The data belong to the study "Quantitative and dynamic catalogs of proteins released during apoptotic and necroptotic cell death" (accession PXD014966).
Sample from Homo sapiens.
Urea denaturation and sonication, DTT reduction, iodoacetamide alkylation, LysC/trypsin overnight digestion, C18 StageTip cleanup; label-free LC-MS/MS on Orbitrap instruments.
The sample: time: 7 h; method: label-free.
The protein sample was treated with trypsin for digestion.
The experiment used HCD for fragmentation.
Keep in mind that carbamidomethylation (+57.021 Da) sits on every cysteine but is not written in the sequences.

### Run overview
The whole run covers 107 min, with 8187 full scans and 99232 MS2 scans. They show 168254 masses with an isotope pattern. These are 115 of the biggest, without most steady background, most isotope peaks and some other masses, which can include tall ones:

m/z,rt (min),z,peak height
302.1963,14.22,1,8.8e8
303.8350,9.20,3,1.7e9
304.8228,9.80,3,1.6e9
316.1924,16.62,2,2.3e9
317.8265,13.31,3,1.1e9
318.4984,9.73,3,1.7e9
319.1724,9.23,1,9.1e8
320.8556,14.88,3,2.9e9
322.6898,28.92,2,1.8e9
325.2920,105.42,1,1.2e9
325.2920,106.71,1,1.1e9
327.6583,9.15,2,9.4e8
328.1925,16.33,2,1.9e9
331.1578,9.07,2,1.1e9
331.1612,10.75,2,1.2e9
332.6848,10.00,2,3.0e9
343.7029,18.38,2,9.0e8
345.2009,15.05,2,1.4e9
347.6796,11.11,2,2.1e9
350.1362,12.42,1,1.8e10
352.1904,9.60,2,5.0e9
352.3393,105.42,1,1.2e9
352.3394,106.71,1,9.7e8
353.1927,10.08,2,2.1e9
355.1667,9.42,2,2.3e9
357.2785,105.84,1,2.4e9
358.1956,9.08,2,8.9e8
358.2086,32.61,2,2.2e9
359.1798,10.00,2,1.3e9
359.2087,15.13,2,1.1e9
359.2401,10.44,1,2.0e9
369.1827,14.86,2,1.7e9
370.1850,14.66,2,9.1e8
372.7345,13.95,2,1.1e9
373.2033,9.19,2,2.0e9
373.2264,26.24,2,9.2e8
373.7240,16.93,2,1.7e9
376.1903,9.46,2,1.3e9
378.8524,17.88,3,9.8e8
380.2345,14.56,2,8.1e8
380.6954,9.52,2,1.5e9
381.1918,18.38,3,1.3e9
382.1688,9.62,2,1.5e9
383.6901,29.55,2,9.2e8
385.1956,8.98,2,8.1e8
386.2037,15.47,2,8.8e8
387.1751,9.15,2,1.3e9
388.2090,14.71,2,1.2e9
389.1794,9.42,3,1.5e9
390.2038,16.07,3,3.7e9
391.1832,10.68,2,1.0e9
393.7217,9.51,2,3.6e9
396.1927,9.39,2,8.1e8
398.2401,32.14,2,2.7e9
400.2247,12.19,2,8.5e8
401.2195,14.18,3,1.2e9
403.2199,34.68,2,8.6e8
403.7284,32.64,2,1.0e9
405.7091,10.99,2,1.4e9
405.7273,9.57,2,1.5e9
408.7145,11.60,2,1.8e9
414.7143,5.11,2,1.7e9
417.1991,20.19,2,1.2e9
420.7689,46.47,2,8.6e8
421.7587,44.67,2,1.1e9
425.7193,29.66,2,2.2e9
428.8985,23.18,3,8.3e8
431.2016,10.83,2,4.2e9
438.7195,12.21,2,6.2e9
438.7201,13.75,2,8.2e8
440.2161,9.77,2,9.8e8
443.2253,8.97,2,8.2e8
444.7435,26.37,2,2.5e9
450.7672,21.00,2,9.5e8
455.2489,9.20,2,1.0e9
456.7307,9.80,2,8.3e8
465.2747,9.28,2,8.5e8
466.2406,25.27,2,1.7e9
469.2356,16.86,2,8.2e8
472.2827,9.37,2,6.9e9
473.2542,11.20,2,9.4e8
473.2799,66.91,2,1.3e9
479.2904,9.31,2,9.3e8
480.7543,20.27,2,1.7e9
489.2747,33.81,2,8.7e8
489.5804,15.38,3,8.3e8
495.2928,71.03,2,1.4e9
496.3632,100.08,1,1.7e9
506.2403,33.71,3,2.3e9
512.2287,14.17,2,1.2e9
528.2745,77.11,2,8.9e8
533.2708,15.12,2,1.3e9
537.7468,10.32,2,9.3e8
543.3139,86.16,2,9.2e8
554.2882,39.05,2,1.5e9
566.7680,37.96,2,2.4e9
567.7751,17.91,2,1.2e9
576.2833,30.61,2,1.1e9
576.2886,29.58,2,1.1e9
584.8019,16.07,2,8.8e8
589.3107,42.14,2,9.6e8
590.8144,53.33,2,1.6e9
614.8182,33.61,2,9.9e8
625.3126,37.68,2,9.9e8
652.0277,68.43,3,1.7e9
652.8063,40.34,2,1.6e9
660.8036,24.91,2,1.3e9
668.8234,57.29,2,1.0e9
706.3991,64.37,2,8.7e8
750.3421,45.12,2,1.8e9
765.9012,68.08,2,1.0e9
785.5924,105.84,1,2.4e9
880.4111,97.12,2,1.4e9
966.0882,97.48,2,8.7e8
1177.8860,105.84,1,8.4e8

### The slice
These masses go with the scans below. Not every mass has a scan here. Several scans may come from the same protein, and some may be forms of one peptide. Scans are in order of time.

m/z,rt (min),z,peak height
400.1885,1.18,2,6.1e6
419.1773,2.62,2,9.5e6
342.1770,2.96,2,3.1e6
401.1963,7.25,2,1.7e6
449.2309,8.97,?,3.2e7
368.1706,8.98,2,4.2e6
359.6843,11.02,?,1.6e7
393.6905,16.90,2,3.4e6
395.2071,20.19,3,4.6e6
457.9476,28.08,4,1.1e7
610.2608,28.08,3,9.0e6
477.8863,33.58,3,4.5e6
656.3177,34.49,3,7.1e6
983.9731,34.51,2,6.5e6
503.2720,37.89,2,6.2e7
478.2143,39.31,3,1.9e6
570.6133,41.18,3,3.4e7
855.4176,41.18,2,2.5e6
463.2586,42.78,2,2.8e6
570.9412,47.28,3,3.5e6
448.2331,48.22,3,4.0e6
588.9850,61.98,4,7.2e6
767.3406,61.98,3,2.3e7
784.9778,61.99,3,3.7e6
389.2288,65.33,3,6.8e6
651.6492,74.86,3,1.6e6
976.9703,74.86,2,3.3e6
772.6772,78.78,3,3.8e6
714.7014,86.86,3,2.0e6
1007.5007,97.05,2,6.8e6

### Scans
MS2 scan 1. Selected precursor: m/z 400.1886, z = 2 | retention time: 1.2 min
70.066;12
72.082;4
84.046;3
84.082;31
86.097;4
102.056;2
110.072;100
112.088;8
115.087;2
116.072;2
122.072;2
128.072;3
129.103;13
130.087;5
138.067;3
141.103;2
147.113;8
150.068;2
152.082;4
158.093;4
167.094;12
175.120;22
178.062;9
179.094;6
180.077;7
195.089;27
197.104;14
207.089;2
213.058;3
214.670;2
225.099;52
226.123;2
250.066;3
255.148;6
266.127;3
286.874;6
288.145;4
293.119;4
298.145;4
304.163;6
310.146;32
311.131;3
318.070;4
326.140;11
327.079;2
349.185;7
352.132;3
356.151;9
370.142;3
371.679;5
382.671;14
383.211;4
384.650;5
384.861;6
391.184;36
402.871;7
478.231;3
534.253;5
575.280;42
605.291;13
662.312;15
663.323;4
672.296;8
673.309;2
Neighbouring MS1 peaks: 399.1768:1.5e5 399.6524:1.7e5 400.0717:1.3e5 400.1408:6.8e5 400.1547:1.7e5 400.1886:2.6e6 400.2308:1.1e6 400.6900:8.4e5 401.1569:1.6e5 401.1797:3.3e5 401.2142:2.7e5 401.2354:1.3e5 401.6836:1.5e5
Putative peptide: HSPESSR - 0.98
From: Golgi-associated plant pathogenesis-related protein 1 (GLIPR2, Q9H4G4)
Fragment assignments: 175.120 (y1), 349.185 (y3), 478.231 (y4), 575.280 (y5), 288.145 (y5++), 662.312 (y6), 225.099 (b2), 158.093 (y1-NH3), 207.089 (b2-H2O), 197.104 (a2), 391.184 (precursor-H2O++), 70.066 (Imm-P), 84.046 (Imm-E-H2O), 102.056 (Imm-E), 110.072 (Imm-H), 112.088 (Imm-R-NH3)

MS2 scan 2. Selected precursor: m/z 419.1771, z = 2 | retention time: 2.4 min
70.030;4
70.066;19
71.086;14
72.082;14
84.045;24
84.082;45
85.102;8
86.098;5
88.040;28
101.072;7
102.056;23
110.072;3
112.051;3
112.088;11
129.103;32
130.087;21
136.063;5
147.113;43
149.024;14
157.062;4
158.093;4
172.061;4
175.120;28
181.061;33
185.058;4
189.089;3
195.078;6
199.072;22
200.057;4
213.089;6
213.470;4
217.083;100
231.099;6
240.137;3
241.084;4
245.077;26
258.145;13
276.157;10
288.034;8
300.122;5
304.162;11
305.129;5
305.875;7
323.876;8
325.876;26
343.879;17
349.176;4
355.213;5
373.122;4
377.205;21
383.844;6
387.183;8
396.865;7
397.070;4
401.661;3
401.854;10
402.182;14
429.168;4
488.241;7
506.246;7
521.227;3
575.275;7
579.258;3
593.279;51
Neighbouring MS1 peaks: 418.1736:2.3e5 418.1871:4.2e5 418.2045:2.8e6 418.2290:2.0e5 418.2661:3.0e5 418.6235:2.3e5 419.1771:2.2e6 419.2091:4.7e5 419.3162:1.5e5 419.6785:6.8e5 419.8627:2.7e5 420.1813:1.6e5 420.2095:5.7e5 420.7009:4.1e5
Putative peptide: DESETEK - 0.85
From: Protein RCC2 (RCC2, Q9P258)
Fragment assignments: 147.113 (y1), 276.157 (y2), 377.205 (y3), 506.246 (y4), 593.279 (y5), 245.077 (b2), 129.103 (y1-H2O), 130.087 (y1-NH3), 258.145 (y2-H2O), 488.241 (y4-H2O), 88.040 (a1), 217.083 (a2), 84.045 (Imm-E-H2O), 84.082 (Imm-K-NH3), 102.056 (Imm-E)

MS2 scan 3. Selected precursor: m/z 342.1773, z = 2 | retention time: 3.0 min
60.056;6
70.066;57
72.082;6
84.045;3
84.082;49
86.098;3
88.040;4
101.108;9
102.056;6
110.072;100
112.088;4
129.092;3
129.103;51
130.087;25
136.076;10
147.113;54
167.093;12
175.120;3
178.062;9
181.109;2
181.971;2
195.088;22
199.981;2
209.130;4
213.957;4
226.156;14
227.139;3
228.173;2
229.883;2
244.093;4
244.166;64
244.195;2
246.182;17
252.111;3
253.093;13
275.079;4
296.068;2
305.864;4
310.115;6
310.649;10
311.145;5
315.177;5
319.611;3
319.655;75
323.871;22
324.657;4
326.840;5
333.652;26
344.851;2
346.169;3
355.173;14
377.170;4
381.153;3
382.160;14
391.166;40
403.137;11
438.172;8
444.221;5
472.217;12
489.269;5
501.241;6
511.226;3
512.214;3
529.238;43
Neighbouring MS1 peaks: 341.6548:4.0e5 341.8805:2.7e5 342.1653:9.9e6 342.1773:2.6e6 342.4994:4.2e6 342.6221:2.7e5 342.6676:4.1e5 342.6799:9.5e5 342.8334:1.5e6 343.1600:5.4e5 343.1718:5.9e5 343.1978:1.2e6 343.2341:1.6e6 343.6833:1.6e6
Putative peptide: GHGADVK - 0.80
From: pre-mRNA 3' end processing protein WDR33 (WDR33, Q9C0J8), if the peptide is right
Fragment assignments: 147.113 (y1), 246.182 (y2), 489.269 (y5), 195.088 (b2), 252.111 (b3), 438.172 (b5), 129.103 (y1-H2O), 130.087 (y1-NH3), 228.173 (y2-H2O), 167.093 (a2), 244.093 (internal GAD), 381.153 (internal HGAD), 72.082 (Imm-V), 84.082 (Imm-K-NH3), 88.040 (Imm-D), 101.108 (Imm-K), 110.072 (Imm-H)

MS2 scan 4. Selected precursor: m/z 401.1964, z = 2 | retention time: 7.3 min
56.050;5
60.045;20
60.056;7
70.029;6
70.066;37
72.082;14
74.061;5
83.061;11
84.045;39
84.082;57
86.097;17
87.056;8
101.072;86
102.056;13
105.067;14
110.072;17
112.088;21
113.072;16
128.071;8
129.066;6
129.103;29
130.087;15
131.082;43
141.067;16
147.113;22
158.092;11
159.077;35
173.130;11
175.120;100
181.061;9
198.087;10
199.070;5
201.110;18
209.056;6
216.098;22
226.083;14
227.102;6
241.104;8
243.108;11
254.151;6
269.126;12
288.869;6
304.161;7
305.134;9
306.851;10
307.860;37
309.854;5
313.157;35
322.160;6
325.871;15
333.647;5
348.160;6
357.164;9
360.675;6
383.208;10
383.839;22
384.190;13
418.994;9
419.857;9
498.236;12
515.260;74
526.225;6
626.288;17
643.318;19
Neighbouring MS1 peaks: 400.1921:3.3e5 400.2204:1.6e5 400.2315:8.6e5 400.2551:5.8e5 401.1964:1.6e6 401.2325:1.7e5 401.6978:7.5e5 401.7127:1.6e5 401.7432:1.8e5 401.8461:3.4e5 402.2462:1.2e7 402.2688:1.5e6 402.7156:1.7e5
Putative peptide: ASQNPER - 0.85
From: Large ribosomal subunit protein mL39 (MRPL39, Q9NYK5)
Fragment assignments: 175.120 (y1), 304.161 (y2), 515.260 (y4), 643.318 (y5), 322.160 (y5++), 159.077 (b2), 498.236 (b5), 158.092 (y1-NH3), 383.208 (y3-H2O), 384.190 (y3-NH3), 626.288 (y5-NH3), 313.157 (y5-H2O++), 357.164 (y6-NH3++), 141.067 (b2-H2O), 269.126 (b3-H2O), 131.082 (a2), 60.045 (Imm-S), 70.066 (Imm-P), 84.045 (Imm-E-H2O), 87.056 (Imm-N), 101.072 (Imm-Q), 102.056 (Imm-E), 112.088 (Imm-R-NH3)

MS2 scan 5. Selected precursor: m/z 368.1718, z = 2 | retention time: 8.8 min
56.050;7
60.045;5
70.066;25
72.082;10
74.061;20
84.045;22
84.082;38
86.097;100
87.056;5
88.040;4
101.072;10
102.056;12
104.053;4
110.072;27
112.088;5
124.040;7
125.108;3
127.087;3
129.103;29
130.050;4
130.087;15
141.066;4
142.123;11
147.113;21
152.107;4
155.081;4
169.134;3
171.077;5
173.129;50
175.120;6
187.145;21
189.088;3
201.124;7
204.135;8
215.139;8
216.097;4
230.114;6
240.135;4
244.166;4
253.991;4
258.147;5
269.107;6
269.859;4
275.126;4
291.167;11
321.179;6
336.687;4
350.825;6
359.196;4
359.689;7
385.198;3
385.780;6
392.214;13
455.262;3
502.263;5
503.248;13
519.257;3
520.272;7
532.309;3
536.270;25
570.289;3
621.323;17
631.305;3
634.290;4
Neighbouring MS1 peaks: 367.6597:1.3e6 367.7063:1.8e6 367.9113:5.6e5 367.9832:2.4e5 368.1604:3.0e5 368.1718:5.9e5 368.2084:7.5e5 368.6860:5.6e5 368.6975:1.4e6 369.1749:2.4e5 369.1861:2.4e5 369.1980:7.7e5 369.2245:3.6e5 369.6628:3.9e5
Putative peptide: TDM[Oxidation]AGPK - 0.90
From: Carbonyl reductase [NADPH] 1 (CBR1, P16152)
Fragment assignments: 147.113 (y1), 244.166 (y2), 519.257 (y5), 634.290 (y6), 129.103 (y1-H2O), 130.087 (y1-NH3), 455.262 (y5-CH4SO), 570.289 (y6-CH4SO), 74.061 (a1), 189.088 (a2), 70.066 (Imm-P), 84.082 (Imm-K-NH3), 88.040 (Imm-D), 104.053 (Imm-M)

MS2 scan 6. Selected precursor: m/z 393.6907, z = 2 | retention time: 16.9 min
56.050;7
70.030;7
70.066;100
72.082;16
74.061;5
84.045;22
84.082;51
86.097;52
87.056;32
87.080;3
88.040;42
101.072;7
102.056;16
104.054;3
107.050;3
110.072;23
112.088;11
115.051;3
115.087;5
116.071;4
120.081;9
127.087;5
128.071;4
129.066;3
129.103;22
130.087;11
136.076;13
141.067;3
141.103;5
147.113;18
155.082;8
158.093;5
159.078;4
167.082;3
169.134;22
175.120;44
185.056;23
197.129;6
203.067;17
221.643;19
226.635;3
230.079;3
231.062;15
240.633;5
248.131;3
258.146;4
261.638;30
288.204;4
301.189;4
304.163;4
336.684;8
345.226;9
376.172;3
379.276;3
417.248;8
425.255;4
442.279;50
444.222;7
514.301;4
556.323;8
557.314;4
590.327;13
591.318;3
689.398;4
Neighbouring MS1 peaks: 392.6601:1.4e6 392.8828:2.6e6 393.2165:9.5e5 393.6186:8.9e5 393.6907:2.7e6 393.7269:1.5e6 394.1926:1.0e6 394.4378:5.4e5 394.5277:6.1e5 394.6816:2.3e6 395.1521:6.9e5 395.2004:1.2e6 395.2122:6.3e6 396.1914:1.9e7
Putative peptide: DDNPGLR - 0.98
From: RNA 3'-terminal phosphate cyclase-like protein (RCL1, Q9Y2P8)
Fragment assignments: 175.120 (y1), 288.204 (y2), 345.226 (y3), 442.279 (y4), 221.643 (y4++), 556.323 (y5), 231.062 (b2), 158.093 (y1-NH3), 425.255 (y4-NH3), 88.040 (a1), 203.067 (a2), 127.087 (internal PG-CO), 155.082 (internal PG), 230.079 (internal DN), 70.066 (Imm-P), 86.097 (Imm-L/I), 87.056 (Imm-N), 112.088 (Imm-R-NH3)

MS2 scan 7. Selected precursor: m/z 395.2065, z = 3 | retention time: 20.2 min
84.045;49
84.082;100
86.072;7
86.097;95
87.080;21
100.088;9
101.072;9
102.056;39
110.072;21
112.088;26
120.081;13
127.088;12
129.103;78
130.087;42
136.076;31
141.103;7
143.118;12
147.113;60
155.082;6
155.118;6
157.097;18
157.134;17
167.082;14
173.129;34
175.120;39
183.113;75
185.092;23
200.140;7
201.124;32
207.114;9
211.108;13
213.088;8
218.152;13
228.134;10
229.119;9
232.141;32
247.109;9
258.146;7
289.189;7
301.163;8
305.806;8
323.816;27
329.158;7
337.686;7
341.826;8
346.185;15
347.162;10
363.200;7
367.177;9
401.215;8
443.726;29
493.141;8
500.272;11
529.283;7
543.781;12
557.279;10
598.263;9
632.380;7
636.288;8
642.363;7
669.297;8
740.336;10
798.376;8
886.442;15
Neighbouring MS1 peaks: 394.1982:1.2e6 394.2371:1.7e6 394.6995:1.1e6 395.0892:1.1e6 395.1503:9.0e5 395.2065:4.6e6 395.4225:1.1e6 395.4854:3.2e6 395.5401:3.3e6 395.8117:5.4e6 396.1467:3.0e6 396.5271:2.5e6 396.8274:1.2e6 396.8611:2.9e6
Putative peptide: PSLPDRNDAAK - 0.99
From: SURP and G-patch domain-containing protein 2 (SUGP2, Q8IX01)
Fragment assignments: 147.113 (y1), 218.152 (y2), 289.189 (y3), 337.686 (y6++), 886.442 (y8), 443.726 (y8++), 500.272 (y9++), 543.781 (y10++), 185.092 (b2), 129.103 (y1-H2O), 130.087 (y1-NH3), 200.140 (y2-H2O), 201.124 (y2-NH3), 167.082 (b2-H2O), 157.097 (a2), 598.263 (internal PDRND), 669.297 (internal PDRNDA), 84.082 (Imm-K-NH3), 86.097 (Imm-L/I), 112.088 (Imm-R-NH3)

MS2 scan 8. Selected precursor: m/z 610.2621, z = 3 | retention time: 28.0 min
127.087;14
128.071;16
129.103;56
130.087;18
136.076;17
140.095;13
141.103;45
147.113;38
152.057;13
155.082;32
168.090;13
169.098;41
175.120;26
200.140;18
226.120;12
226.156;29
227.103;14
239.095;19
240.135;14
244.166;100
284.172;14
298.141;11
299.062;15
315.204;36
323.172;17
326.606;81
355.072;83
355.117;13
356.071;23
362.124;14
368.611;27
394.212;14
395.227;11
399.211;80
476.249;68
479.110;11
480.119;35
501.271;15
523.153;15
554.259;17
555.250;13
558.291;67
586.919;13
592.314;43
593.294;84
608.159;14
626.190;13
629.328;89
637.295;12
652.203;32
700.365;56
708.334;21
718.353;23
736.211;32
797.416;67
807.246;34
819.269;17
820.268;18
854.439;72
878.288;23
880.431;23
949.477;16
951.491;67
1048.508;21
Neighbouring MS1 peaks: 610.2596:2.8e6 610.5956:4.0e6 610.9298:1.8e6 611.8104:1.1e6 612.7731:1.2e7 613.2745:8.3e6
Putative peptide: APEQEQAAPGPAAGGEAPK with an iron(III) ion in place of three protons (+52.911 Da) (unlocalised) - 0.90
From: Brain acid soluble protein 1 (BASP1, P80723)
Fragment assignments: 147.113 (y1), 244.166 (y2), 315.204 (y3), 501.271 (y5), 558.291 (y6), 629.328 (y7), 700.365 (y8), 797.416 (y9), 399.211 (y9++), 854.439 (y10), 951.491 (y11), 476.249 (y11++), 169.098 (b2), 298.141 (b3), 608.159 (b5), 736.211 (b6), 807.246 (b7), 878.288 (b8), 129.103 (y1-H2O), 130.087 (y1-NH3), 226.156 (y2-H2O), 141.103 (a2), 127.087 (internal PG-CO), 155.082 (internal PG), 226.120 (internal APG), 227.103 (internal PE), 240.135 (internal AAP), 323.172 (internal APGP), 394.212 (internal PGPAA)

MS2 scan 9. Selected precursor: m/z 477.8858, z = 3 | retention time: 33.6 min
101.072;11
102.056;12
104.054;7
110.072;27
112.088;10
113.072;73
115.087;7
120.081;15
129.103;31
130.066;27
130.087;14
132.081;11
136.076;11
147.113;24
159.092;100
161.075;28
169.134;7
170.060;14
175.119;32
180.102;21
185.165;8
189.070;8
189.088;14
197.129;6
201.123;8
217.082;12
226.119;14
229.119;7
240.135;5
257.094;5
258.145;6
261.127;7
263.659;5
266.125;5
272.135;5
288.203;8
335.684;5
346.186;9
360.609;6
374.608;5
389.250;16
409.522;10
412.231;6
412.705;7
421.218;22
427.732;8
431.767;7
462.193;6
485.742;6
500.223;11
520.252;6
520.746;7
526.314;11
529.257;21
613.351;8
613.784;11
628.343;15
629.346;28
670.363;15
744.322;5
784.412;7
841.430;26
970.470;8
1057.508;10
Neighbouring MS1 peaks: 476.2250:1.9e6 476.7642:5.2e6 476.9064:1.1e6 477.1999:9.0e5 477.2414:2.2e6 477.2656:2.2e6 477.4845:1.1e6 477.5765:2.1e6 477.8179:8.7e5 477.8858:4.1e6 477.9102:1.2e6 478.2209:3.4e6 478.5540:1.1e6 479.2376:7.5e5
Putative peptide: GMWSEGNGSHTIR - 0.99
From: Staphylococcal nuclease domain-containing protein 1 (SND1, Q7KZF4)
Fragment assignments: 175.119 (y1), 288.203 (y2), 389.250 (y3), 526.314 (y4), 263.659 (y4++), 613.351 (y5), 670.363 (y6), 335.684 (y6++), 784.412 (y7), 841.430 (y8), 421.218 (y8++), 970.470 (y9), 485.742 (y9++), 1057.508 (y10), 529.257 (y10++), 189.070 (b2), 412.705 (y8-NH3++), 520.252 (y10-H2O++), 520.746 (y10-NH3++), 613.784 (y11-NH3++), 161.075 (a2), 189.088 (internal SE-CO), 217.082 (internal SE), 102.056 (Imm-E), 104.054 (Imm-M), 110.072 (Imm-H), 112.088 (Imm-R-NH3), 159.092 (Imm-W)

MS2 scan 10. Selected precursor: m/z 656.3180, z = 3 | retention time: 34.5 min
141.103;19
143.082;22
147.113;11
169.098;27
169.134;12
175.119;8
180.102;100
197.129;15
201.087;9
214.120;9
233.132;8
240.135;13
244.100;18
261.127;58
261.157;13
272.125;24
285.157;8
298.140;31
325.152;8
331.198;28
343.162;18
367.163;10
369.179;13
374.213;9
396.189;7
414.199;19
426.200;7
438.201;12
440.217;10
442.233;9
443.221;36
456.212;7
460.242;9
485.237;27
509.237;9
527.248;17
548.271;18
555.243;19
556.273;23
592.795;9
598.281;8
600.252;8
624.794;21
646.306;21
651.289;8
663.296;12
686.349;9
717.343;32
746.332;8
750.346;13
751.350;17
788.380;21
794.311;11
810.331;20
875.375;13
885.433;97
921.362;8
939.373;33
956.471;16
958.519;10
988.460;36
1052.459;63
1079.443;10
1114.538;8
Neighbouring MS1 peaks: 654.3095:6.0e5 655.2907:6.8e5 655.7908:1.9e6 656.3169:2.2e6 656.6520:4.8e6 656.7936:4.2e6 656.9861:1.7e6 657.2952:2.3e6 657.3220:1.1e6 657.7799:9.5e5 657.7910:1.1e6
Putative peptide: AAEAAAAPAESAAPAAGEEPSK - 0.99
From: Brain acid soluble protein 1 (BASP1, P80723)
Fragment assignments: 147.113 (y1), 331.198 (y3), 460.242 (y4), 646.306 (y6), 717.343 (y7), 788.380 (y8), 885.433 (y9), 443.221 (y9++), 956.471 (y10), 1114.538 (y12), 143.082 (b2), 272.125 (b3), 343.162 (b4), 414.199 (b5), 485.237 (b6), 556.273 (b7), 442.233 (y4-H2O), 325.152 (b4-H2O), 396.189 (b5-H2O), 214.120 (internal AAA), 240.135 (internal AAP), 285.157 (internal AAAA), 298.140 (internal PAE), 369.179 (internal APAE), 426.200 (internal PAAGE), 456.212 (internal PAESA), 527.248 (internal PAESAA), 555.243 (internal PAAGEE)
Probable co-eluting peptide: LM[Oxidation]IEM[Oxidation]DGTENK [z=2] - 261.127 (b2), 261.157 (y2), 374.213 (b3), 548.271 (y5), 663.296 (y6), 810.331 (y7), 939.373 (y8), 1052.459 (y9)

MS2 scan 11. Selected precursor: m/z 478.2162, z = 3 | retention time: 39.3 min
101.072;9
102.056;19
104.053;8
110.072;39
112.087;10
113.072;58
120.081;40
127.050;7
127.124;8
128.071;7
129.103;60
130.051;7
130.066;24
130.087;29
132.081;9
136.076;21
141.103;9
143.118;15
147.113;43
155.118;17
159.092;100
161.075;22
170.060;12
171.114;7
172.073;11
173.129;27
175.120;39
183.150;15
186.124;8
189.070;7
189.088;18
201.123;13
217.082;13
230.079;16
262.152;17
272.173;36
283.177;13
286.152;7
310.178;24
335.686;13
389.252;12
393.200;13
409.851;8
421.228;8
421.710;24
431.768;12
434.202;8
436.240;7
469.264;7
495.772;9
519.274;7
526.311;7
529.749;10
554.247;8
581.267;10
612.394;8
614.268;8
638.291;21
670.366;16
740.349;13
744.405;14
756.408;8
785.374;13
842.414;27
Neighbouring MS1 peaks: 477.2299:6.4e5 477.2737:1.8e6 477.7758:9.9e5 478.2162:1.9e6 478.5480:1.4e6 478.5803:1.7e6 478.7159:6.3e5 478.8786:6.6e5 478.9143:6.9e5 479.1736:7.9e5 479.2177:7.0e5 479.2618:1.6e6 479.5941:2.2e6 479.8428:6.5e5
Against scan 9, the neutral mass is about 0.99 Da heavier. Recurring here: scan 9's b2, y1, y3, y4, y6 and y6++. Shifted by that mass, divided by the ion's charge: scan 9's y8 to 842.414, y8++ to 421.710, y10++ to 529.749.
Putative peptide: GMWSEGN[Deamidated]GSHTIR - 0.99
From: Staphylococcal nuclease domain-containing protein 1 (SND1, Q7KZF4)
Fragment assignments: 175.120 (y1), 389.252 (y3), 526.311 (y4), 670.366 (y6), 335.686 (y6++), 393.200 (y7++), 842.414 (y8), 421.710 (y8++), 529.749 (y10++), 189.070 (b2), 186.124 (y3-H2O++), 161.075 (a2), 230.079 (internal GN[Deamidated]G), 102.056 (Imm-E), 104.053 (Imm-M), 110.072 (Imm-H), 112.087 (Imm-R-NH3), 159.092 (Imm-W)

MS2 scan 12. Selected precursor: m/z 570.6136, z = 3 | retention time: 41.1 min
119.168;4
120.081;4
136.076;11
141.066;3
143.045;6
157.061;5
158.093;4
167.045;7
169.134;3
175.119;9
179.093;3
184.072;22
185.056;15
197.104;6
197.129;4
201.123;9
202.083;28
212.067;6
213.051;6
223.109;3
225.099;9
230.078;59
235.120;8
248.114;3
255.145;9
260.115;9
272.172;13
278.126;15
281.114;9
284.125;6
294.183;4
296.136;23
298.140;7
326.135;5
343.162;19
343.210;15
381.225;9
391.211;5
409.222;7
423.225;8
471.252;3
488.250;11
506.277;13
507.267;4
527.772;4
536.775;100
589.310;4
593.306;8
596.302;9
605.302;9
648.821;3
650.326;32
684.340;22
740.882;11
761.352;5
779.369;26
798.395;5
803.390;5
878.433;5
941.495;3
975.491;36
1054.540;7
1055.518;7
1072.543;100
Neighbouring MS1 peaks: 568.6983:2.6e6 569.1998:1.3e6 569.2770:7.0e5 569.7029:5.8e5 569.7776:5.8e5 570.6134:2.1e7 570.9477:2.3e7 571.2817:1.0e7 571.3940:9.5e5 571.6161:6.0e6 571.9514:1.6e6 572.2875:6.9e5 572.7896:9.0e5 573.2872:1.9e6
Putative peptide: NDIASHPPVEGSYAPR - 0.99
From: Staphylococcal nuclease domain-containing protein 1 (SND1, Q7KZF4)
Fragment assignments: 175.119 (y1), 272.172 (y2), 343.210 (y3), 506.277 (y4), 593.306 (y5), 650.326 (y6), 779.369 (y7), 878.433 (y8), 975.491 (y9), 488.250 (y9++), 1072.543 (y10), 536.775 (y10++), 605.302 (y11++), 648.821 (y12++), 684.340 (y13++), 740.882 (y14++), 798.395 (y15++), 230.078 (b2), 343.162 (b3), 158.093 (y1-NH3), 255.145 (y2-NH3), 761.352 (y7-H2O), 1054.540 (y10-H2O), 1055.518 (y10-NH3), 527.772 (y10-H2O++), 596.302 (y11-H2O++), 212.067 (b2-H2O), 213.051 (b2-NH3), 326.135 (b3-NH3), 202.083 (a2), 169.134 (internal PV-CO), 197.104 (internal SH-CO), 197.129 (internal PV), 225.099 (internal SH), 235.120 (internal HP), 278.126 (internal ASH-H2O), 294.183 (internal PPV), 296.136 (internal ASH), 409.222 (internal IASH), 423.225 (internal PPVE), 136.076 (Imm-Y)

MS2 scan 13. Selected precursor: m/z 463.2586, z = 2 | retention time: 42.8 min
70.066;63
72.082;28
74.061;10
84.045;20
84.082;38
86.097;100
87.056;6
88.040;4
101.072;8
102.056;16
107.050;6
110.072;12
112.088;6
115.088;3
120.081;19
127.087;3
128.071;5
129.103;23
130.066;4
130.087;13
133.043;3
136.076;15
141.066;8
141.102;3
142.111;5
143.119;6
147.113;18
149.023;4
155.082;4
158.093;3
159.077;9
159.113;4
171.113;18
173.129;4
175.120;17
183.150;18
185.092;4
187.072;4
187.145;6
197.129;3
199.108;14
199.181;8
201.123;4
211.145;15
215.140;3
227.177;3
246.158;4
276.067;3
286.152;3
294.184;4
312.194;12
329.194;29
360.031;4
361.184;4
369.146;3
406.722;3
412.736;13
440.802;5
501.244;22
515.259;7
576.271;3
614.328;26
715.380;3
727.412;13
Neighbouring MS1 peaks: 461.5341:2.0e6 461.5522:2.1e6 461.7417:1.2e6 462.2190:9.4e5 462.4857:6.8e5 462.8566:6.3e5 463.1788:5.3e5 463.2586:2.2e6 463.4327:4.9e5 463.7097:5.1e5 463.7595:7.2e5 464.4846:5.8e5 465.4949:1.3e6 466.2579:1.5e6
Putative peptide: TPLLGDGPR - 0.99
From: pre-mRNA 3' end processing protein WDR33 (WDR33, Q9C0J8)
Fragment assignments: 175.120 (y1), 329.194 (y3), 501.244 (y5), 614.328 (y6), 727.412 (y7), 412.736 (y8++), 199.108 (b2), 312.194 (b3), 158.093 (y1-NH3), 294.184 (b3-H2O), 74.061 (a1), 171.113 (a2), 127.087 (internal GP-CO), 155.082 (internal GP), 183.150 (internal PL-CO), 199.181 (internal LL-CO), 211.145 (internal PL), 227.177 (internal LL), 70.066 (Imm-P), 86.097 (Imm-L/I), 88.040 (Imm-D), 112.088 (Imm-R-NH3)

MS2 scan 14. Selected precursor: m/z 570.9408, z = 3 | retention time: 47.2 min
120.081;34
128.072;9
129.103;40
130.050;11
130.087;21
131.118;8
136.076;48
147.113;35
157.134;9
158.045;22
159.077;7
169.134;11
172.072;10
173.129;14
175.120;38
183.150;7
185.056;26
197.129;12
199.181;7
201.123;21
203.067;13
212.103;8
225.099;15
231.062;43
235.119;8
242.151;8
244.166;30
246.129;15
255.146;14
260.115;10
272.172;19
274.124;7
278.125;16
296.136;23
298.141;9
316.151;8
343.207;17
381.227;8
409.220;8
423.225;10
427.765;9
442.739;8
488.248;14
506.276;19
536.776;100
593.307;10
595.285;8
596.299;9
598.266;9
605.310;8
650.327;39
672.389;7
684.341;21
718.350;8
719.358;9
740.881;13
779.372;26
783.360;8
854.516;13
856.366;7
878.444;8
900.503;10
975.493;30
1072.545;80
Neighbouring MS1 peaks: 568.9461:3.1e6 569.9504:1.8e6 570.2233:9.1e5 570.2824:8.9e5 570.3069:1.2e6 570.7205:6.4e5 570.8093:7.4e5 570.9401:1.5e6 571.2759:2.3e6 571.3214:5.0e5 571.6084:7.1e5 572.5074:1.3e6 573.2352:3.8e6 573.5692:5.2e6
Against scan 12, this peptide measures about 0.98 Da heavier. Shared peaks include scan 12's y8, y9, y9++, y10, y10++, y11++, y13++ and y14++. Shifted by that mass: scan 12's b2 to 231.062.
Putative peptide: N[Deamidated]DIASHPPVEGSYAPR - 0.95
From: Staphylococcal nuclease domain-containing protein 1 (SND1, Q7KZF4)
Fragment assignments: 175.120 (y1), 272.172 (y2), 343.207 (y3), 506.276 (y4), 593.307 (y5), 650.327 (y6), 779.372 (y7), 878.444 (y8), 975.493 (y9), 488.248 (y9++), 1072.545 (y10), 536.776 (y10++), 605.310 (y11++), 684.341 (y13++), 740.881 (y14++), 231.062 (b2), 255.146 (y2-NH3), 596.299 (y11-H2O++), 203.067 (a2), 316.151 (a3), 159.077 (internal AS), 169.134 (internal PV-CO), 197.129 (internal PV), 225.099 (internal SH), 235.119 (internal HP), 278.125 (internal ASH-H2O), 296.136 (internal ASH), 409.220 (internal IASH), 423.225 (internal PPVE), 136.076 (Imm-Y)

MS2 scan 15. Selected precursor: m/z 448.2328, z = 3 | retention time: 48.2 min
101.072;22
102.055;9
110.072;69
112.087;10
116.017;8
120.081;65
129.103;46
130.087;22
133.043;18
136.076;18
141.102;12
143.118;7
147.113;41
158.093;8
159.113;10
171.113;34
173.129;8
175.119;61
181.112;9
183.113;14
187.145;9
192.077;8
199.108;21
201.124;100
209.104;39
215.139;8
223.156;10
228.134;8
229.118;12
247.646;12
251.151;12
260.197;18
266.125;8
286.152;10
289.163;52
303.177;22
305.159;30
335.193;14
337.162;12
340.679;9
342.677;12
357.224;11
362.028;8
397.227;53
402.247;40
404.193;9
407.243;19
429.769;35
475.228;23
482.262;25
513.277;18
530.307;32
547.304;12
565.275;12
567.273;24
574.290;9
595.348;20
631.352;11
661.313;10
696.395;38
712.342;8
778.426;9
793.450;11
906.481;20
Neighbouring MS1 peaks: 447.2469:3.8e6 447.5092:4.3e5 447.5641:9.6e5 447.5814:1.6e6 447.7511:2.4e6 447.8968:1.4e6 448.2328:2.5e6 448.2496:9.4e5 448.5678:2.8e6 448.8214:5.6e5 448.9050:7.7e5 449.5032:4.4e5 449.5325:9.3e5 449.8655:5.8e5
Putative peptide: DLAHQFTQVQR - 0.99
From: ADP-ribosyl cyclase/cyclic ADP-ribose hydrolase 1 (CD38, P28907)
Fragment assignments: 175.119 (y1), 303.177 (y2), 402.247 (y3), 530.307 (y4), 631.352 (y5), 778.426 (y6), 906.481 (y7), 229.118 (b2), 565.275 (b5), 712.342 (b6), 158.093 (y1-NH3), 286.152 (y2-NH3), 513.277 (y4-NH3), 201.124 (a2), 337.162 (internal AHQ), 101.072 (Imm-Q), 110.072 (Imm-H), 112.087 (Imm-R-NH3), 120.081 (Imm-F)

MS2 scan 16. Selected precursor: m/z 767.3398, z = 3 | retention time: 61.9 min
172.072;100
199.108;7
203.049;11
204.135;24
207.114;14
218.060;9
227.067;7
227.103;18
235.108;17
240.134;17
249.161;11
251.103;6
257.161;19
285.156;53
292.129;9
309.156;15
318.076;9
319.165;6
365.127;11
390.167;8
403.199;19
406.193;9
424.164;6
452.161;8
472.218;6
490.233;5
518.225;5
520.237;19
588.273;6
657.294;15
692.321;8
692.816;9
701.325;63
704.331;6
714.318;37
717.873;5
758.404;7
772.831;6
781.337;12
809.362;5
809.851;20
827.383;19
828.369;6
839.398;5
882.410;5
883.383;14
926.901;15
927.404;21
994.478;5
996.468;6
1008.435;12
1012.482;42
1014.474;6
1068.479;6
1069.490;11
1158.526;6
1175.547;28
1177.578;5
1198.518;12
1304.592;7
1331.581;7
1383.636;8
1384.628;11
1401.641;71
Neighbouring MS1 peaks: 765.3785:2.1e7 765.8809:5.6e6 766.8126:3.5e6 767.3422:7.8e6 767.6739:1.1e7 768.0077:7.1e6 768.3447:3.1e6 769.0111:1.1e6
Putative peptide: GNLYSFGCPEYGQLGHNSDGK - 0.99
From: Protein RCC2 (RCC2, Q9P258)
Fragment assignments: 204.135 (y2), 319.165 (y3), 406.193 (y4), 520.237 (y5), 657.294 (y6), 714.318 (y7), 1012.482 (y10), 1175.547 (y11), 588.273 (y11++), 1304.592 (y12), 1401.641 (y13), 701.325 (y13++), 781.337 (y14++), 809.851 (y15++), 883.383 (y16++), 926.901 (y17++), 1008.435 (y18++), 172.072 (b2), 285.156 (b3), 994.478 (y10-H2O), 1158.526 (y11-NH3), 1383.636 (y13-H2O), 692.321 (y13-H2O++), 692.816 (y13-NH3++), 772.831 (y14-NH3++), 518.225 (b5-NH3), 257.161 (a3), 199.108 (internal PE-CO), 207.114 (internal SF-CO), 218.060 (internal GC), 227.103 (internal PE), 235.108 (internal SF), 251.103 (internal YS), 292.129 (internal SFG), 365.127 (internal FGC), 390.167 (internal PEY), 452.161 (internal SFGC), 927.404 (y17++ M+1), 1384.628 (y13-H2O M+1)

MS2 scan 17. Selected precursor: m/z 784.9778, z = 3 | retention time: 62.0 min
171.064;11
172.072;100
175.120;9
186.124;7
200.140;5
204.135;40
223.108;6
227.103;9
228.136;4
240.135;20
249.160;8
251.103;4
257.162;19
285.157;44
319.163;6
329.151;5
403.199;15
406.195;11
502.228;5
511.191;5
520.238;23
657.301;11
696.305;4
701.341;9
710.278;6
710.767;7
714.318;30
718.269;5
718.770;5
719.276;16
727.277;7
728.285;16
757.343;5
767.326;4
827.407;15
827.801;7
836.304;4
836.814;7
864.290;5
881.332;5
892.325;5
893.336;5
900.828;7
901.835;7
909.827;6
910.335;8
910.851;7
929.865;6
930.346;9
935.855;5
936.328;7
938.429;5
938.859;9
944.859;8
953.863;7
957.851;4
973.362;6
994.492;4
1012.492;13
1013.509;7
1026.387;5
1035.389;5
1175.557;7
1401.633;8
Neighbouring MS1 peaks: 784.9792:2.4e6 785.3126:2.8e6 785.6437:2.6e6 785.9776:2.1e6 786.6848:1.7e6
Relative to scan 16, this peptide measures about 52.91 Da heavier. Recurring here: that scan's y2, y3, y4, y5, y6, y7, y10 and y11. Moved by the same mass, divided by the ion's charge: that scan's y15++ to 836.304, y16++ to 909.827.
Putative peptide: GNLYSFGCPEYGQLGHNSDGK with an iron(III) ion in place of three protons (+52.911 Da) (unlocalised) - 0.90
From: Protein RCC2 (RCC2, Q9P258)
Fragment assignments: 204.135 (y2), 319.163 (y3), 406.195 (y4), 520.238 (y5), 657.301 (y6), 329.151 (y6++), 714.318 (y7), 827.407 (y8), 1012.492 (y10), 1175.557 (y11), 836.304 (y15++), 909.827 (y16++), 172.072 (b2), 285.157 (b3), 186.124 (y2-H2O), 502.228 (y5-H2O), 696.305 (y7-H2O), 938.429 (y9-NH3), 718.770 (y13-H2O++), 719.276 (y13-NH3++), 827.801 (y15-NH3++), 900.828 (y16-H2O++), 944.859 (y17-NH3++), 1026.387 (y18-NH3++), 257.162 (a3), 200.140 (internal NL-CO), 223.108 (internal YS-CO), 228.136 (internal NL), 251.103 (internal YS), 910.335 (y16++ M+1)

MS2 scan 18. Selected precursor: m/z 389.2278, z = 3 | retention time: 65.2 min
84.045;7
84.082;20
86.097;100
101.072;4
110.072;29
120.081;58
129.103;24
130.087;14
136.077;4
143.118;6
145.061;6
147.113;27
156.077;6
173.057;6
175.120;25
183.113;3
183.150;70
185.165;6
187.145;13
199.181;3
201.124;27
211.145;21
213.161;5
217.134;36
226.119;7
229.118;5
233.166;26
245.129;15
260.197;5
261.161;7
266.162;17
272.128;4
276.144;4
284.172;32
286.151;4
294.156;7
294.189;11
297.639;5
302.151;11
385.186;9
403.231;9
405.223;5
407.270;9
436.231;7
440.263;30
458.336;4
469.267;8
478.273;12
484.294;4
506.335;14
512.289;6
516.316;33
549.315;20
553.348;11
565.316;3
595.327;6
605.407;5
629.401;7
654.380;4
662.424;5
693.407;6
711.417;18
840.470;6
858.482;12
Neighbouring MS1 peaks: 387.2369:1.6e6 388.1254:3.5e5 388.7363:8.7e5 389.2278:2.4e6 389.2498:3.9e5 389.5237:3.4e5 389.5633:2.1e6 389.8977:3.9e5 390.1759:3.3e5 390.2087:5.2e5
Putative peptide: PLPFGTLGVHK - 0.99
From: DNA ligase 3 (LIG3, P49916)
Fragment assignments: 147.113 (y1), 284.172 (y2), 440.263 (y4), 553.348 (y5), 711.417 (y7), 858.482 (y8), 478.273 (y9++), 211.145 (b2), 512.289 (b5), 129.103 (y1-H2O), 130.087 (y1-NH3), 266.162 (y2-H2O), 693.407 (y7-H2O), 840.470 (y8-H2O), 469.267 (y9-H2O++), 595.327 (b6-H2O), 183.150 (a2), 484.294 (a5), 217.134 (internal PF-CO), 245.129 (internal PF), 294.156 (internal GVH), 302.151 (internal PFG), 84.082 (Imm-K-NH3), 86.097 (Imm-L/I), 110.072 (Imm-H), 120.081 (Imm-F)

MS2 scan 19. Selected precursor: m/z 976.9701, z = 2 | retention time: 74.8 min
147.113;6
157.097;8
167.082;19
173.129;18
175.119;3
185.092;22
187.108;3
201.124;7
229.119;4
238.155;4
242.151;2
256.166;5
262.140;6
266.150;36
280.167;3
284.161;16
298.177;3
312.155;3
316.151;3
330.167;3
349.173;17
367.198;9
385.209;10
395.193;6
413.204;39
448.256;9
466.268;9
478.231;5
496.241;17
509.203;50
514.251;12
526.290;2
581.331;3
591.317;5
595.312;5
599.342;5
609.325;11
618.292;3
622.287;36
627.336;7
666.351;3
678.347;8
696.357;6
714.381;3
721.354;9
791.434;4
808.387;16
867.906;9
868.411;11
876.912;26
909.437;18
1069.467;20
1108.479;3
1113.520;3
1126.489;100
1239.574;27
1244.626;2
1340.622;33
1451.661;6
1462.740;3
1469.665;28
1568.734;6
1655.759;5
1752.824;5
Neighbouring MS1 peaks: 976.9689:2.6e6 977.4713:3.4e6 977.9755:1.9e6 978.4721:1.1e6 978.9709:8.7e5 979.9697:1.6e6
Putative peptide: SLPSVETLGCTSVICSDK - 0.99
From: Sarcoplasmic/endoplasmic reticulum calcium ATPase 2 (ATP2A2, P16615) (or a close relative)
Fragment assignments: 147.113 (y1), 262.140 (y2), 349.173 (y3), 509.203 (y4), 622.287 (y5), 721.354 (y6), 808.387 (y7), 909.437 (y8), 1069.467 (y9), 1126.489 (y10), 1239.574 (y11), 1340.622 (y12), 1469.665 (y13), 1568.734 (y14), 1655.759 (y15), 1752.824 (y16), 876.912 (y16++), 201.124 (b2), 298.177 (b3), 385.209 (b4), 1108.479 (y10-H2O), 1451.661 (y13-H2O), 867.906 (y16-H2O++), 280.167 (b3-H2O), 367.198 (b4-H2O), 466.268 (b5-H2O), 595.312 (b6-H2O), 696.357 (b7-H2O), 173.129 (a2), 157.097 (internal PS-CO), 167.082 (internal PS-H2O), 185.092 (internal PS), 187.108 (internal SV), 229.119 (internal VE), 266.150 (internal PSV-H2O), 284.161 (internal PSV), 312.155 (internal VET-H2O), 316.151 (internal SVE), 330.167 (internal VET), 413.204 (internal PSVE), 514.251 (internal PSVET), 627.336 (internal PSVETL), 868.411 (y16-H2O++ M+1)

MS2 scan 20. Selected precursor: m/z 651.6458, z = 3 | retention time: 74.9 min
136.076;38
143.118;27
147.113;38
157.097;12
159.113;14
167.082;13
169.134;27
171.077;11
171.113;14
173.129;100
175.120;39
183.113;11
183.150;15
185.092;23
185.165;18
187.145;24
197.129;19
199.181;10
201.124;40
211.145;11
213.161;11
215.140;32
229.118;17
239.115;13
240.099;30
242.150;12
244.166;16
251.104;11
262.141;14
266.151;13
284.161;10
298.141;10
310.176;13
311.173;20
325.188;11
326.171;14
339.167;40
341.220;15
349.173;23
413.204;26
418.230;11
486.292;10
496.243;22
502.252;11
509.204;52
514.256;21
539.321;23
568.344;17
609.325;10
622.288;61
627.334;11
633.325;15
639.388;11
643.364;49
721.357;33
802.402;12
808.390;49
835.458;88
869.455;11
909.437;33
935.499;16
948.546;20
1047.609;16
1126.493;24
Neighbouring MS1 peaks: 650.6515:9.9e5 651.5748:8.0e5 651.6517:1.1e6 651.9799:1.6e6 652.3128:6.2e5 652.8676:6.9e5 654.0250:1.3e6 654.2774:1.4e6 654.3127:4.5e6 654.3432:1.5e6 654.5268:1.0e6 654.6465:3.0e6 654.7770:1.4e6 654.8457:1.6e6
The same neutral mass as scan 19, in a different charge state and at about the same time. Shared peaks include that scan's y2, y3, y4, y5, y6, y7, y8 and y10.
Putative peptide: SLPSVETLGCTSVICSDK - 0.98
From: Sarcoplasmic/endoplasmic reticulum calcium ATPase 2 (ATP2A2, P16615) (or a close relative)
Fragment assignments: 147.113 (y1), 262.141 (y2), 349.173 (y3), 509.204 (y4), 622.288 (y5), 721.357 (y6), 808.390 (y7), 909.437 (y8), 1126.493 (y10), 201.124 (b2), 183.113 (b2-H2O), 173.129 (a2), 266.151 (internal PSV-H2O), 284.161 (internal PSV), 413.204 (internal PSVE), 514.256 (internal PSVET), 627.334 (internal PSVETL)

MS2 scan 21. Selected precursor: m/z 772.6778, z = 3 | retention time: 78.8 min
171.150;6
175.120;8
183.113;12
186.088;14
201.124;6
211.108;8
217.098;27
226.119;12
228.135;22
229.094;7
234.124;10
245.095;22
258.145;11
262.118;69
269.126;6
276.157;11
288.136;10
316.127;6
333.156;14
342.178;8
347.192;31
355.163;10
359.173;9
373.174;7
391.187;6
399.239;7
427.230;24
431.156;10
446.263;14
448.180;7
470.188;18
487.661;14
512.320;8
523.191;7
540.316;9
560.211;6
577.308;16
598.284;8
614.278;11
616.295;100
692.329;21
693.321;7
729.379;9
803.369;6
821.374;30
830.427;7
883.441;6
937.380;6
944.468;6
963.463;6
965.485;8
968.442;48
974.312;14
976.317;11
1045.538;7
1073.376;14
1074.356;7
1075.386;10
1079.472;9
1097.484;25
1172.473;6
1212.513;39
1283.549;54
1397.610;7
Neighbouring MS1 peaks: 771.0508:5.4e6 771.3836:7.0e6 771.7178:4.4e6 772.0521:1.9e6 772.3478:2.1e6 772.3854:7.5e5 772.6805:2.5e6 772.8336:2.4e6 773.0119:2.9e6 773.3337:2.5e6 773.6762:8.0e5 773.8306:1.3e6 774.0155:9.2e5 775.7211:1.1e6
Putative peptide: unknown

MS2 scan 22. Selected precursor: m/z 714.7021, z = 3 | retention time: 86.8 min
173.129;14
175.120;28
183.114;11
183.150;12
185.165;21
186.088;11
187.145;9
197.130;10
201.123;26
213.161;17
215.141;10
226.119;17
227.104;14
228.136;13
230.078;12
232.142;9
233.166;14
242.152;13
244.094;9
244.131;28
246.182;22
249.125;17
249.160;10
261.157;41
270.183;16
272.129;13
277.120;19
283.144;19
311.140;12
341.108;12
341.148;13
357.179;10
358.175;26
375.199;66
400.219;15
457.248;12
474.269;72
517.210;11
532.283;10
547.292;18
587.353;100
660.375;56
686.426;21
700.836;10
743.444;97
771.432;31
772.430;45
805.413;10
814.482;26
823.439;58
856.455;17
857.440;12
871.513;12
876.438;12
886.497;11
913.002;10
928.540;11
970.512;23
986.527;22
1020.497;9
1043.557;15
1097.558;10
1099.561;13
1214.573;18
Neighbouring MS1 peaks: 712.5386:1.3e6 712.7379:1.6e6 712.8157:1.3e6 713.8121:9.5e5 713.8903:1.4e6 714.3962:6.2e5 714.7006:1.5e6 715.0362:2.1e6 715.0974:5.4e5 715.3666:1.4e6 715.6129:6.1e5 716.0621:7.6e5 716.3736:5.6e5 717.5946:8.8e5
Putative peptide: KDGVFLYFEDNAGVIVNNK - 0.99
From: Large ribosomal subunit protein uL14 (RPL23, P62829)
Fragment assignments: 261.157 (y2), 375.199 (y3), 474.269 (y4), 587.353 (y5), 686.426 (y6), 743.444 (y7), 814.482 (y8), 1043.557 (y10), 244.131 (b2), 400.219 (b4), 547.292 (b5), 660.375 (b6), 823.439 (b7), 970.512 (b8), 1099.561 (b9), 1214.573 (b10), 358.175 (y3-NH3), 457.248 (y4-NH3), 226.119 (b2-H2O), 227.104 (b2-NH3), 283.144 (b3-H2O), 185.165 (internal VI-CO), 186.088 (internal NA), 213.161 (internal VI), 228.136 (internal AGV), 230.078 (internal DN), 249.125 (internal FE-CO), 270.183 (internal GVI), 277.120 (internal FE), 311.140 (internal YF)

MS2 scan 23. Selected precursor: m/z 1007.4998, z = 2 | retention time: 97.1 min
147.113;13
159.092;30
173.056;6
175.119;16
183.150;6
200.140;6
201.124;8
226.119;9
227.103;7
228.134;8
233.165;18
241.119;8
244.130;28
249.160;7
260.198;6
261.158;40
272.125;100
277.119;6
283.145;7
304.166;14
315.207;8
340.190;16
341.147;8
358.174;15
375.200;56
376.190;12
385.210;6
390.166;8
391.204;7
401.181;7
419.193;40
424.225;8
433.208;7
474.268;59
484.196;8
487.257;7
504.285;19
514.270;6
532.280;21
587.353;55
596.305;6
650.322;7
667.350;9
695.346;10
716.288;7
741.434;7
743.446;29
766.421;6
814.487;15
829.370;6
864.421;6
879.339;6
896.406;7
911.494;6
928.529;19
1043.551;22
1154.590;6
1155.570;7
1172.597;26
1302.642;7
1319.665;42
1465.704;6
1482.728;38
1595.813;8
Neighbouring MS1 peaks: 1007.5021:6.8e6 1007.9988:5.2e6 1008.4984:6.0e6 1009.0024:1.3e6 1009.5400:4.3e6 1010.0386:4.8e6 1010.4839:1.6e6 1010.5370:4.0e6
Relative to scan 22, this peptide measures about 128.10 Da lighter. Shared peaks include scan 22's y2, y3, y4, y5, y7, y8 and y10. Shifted by that mass: that scan's b4 to 272.125 (b3 here), b5 to 419.193 (b4 here), b6 to 532.280 (b5 here), b7 to 695.346 (b6 here).
Putative peptide: DGVFLYFEDNAGVIVNNK - 0.99
From: Large ribosomal subunit protein uL14 (RPL23, P62829)
Fragment assignments: 147.113 (y1), 261.158 (y2), 375.200 (y3), 474.268 (y4), 587.353 (y5), 743.446 (y7), 814.487 (y8), 928.529 (y9), 1043.551 (y10), 1172.597 (y11), 1319.665 (y12), 1482.728 (y13), 1595.813 (y14), 173.056 (b2), 272.125 (b3), 419.193 (b4), 532.280 (b5), 695.346 (b6), 358.174 (y3-NH3), 911.494 (y9-NH3), 1154.590 (y11-H2O), 1155.570 (y11-NH3), 1302.642 (y12-NH3), 1465.704 (y13-NH3), 401.181 (b4-H2O), 514.270 (b5-H2O), 244.130 (a3), 504.285 (a5), 667.350 (a6), 228.134 (internal AGV), 277.119 (internal FE), 304.166 (internal GVF), 424.225 (internal FLY)

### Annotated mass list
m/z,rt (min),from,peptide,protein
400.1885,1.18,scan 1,HSPESSR,GLIPR2
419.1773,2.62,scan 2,DESETEK,RCC2
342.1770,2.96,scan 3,GHGADVK (uncertain),"WDR33, if the peptide is right"
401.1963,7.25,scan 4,ASQNPER,MRPL39
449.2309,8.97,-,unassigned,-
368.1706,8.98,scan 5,TDM[Oxidation]AGPK,CBR1
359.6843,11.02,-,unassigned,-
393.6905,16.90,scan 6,DDNPGLR,RCL1
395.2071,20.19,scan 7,PSLPDRNDAAK,SUGP2
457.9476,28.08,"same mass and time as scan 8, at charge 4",APEQEQAAPGPAAGGEAPK with an iron(III) ion in place of three protons (+52.911 Da) (unlocalised),BASP1
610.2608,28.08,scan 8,APEQEQAAPGPAAGGEAPK with an iron(III) ion in place of three protons (+52.911 Da); the site is not settled,BASP1
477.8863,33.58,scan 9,GMWSEGNGSHTIR,SND1
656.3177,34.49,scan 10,AAEAAAAPAESAAPAAGEEPSK,BASP1
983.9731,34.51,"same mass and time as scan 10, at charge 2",AAEAAAAPAESAAPAAGEEPSK,BASP1
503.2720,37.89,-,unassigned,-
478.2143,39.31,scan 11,GMWSEGN[Deamidated]GSHTIR,SND1
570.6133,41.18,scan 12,NDIASHPPVEGSYAPR,SND1
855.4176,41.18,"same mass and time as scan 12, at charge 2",NDIASHPPVEGSYAPR,SND1
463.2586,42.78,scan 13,TPLLGDGPR,WDR33
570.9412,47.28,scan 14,N[Deamidated]DIASHPPVEGSYAPR,SND1
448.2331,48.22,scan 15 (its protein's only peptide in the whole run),DLAHQFTQVQR,CD38 (rests on one peptide)
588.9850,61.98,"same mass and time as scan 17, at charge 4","GNLYSFGCPEYGQLGHNSDGK and an iron(III) ion in place of three protons (+52.911 Da), position not fixed by the fragments",RCC2
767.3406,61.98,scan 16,GNLYSFGCPEYGQLGHNSDGK,RCC2
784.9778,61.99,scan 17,GNLYSFGCPEYGQLGHNSDGK with an iron(III) ion in place of three protons (+52.911 Da); the site is not settled,RCC2
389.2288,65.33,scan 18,PLPFGTLGVHK,LIG3
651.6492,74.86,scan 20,SLPSVETLGCTSVICSDK,ATP2A2 (or a close relative)
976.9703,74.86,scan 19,SLPSVETLGCTSVICSDK,ATP2A2 (or a close relative)
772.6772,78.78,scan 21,unassigned,-
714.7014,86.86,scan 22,KDGVFLYFEDNAGVIVNNK,RPL23
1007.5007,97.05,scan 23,DGVFLYFEDNAGVIVNNK,RPL23

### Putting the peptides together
- Scans 2, 16 and 17: 2 peptides of Protein RCC2 (RCC2, Q9P258). These scans cover residues 273-293 and 502-508 of its 522 residues.
- Scans 8 and 10: 2 peptides of Brain acid soluble protein 1 (BASP1, P80723). These scans cover residues 103-143 of its 227 residues.
- Scans 9, 11, 12 and 14: 2 peptides of Staphylococcal nuclease domain-containing protein 1 (SND1, Q7KZF4). These scans cover residues 162-174 and 716-731 of its 910 residues.
- Scans 22 and 23: 2 peptides of Large ribosomal subunit protein uL14 (RPL23, P62829). These scans cover residues 91-109 of its 140 residues.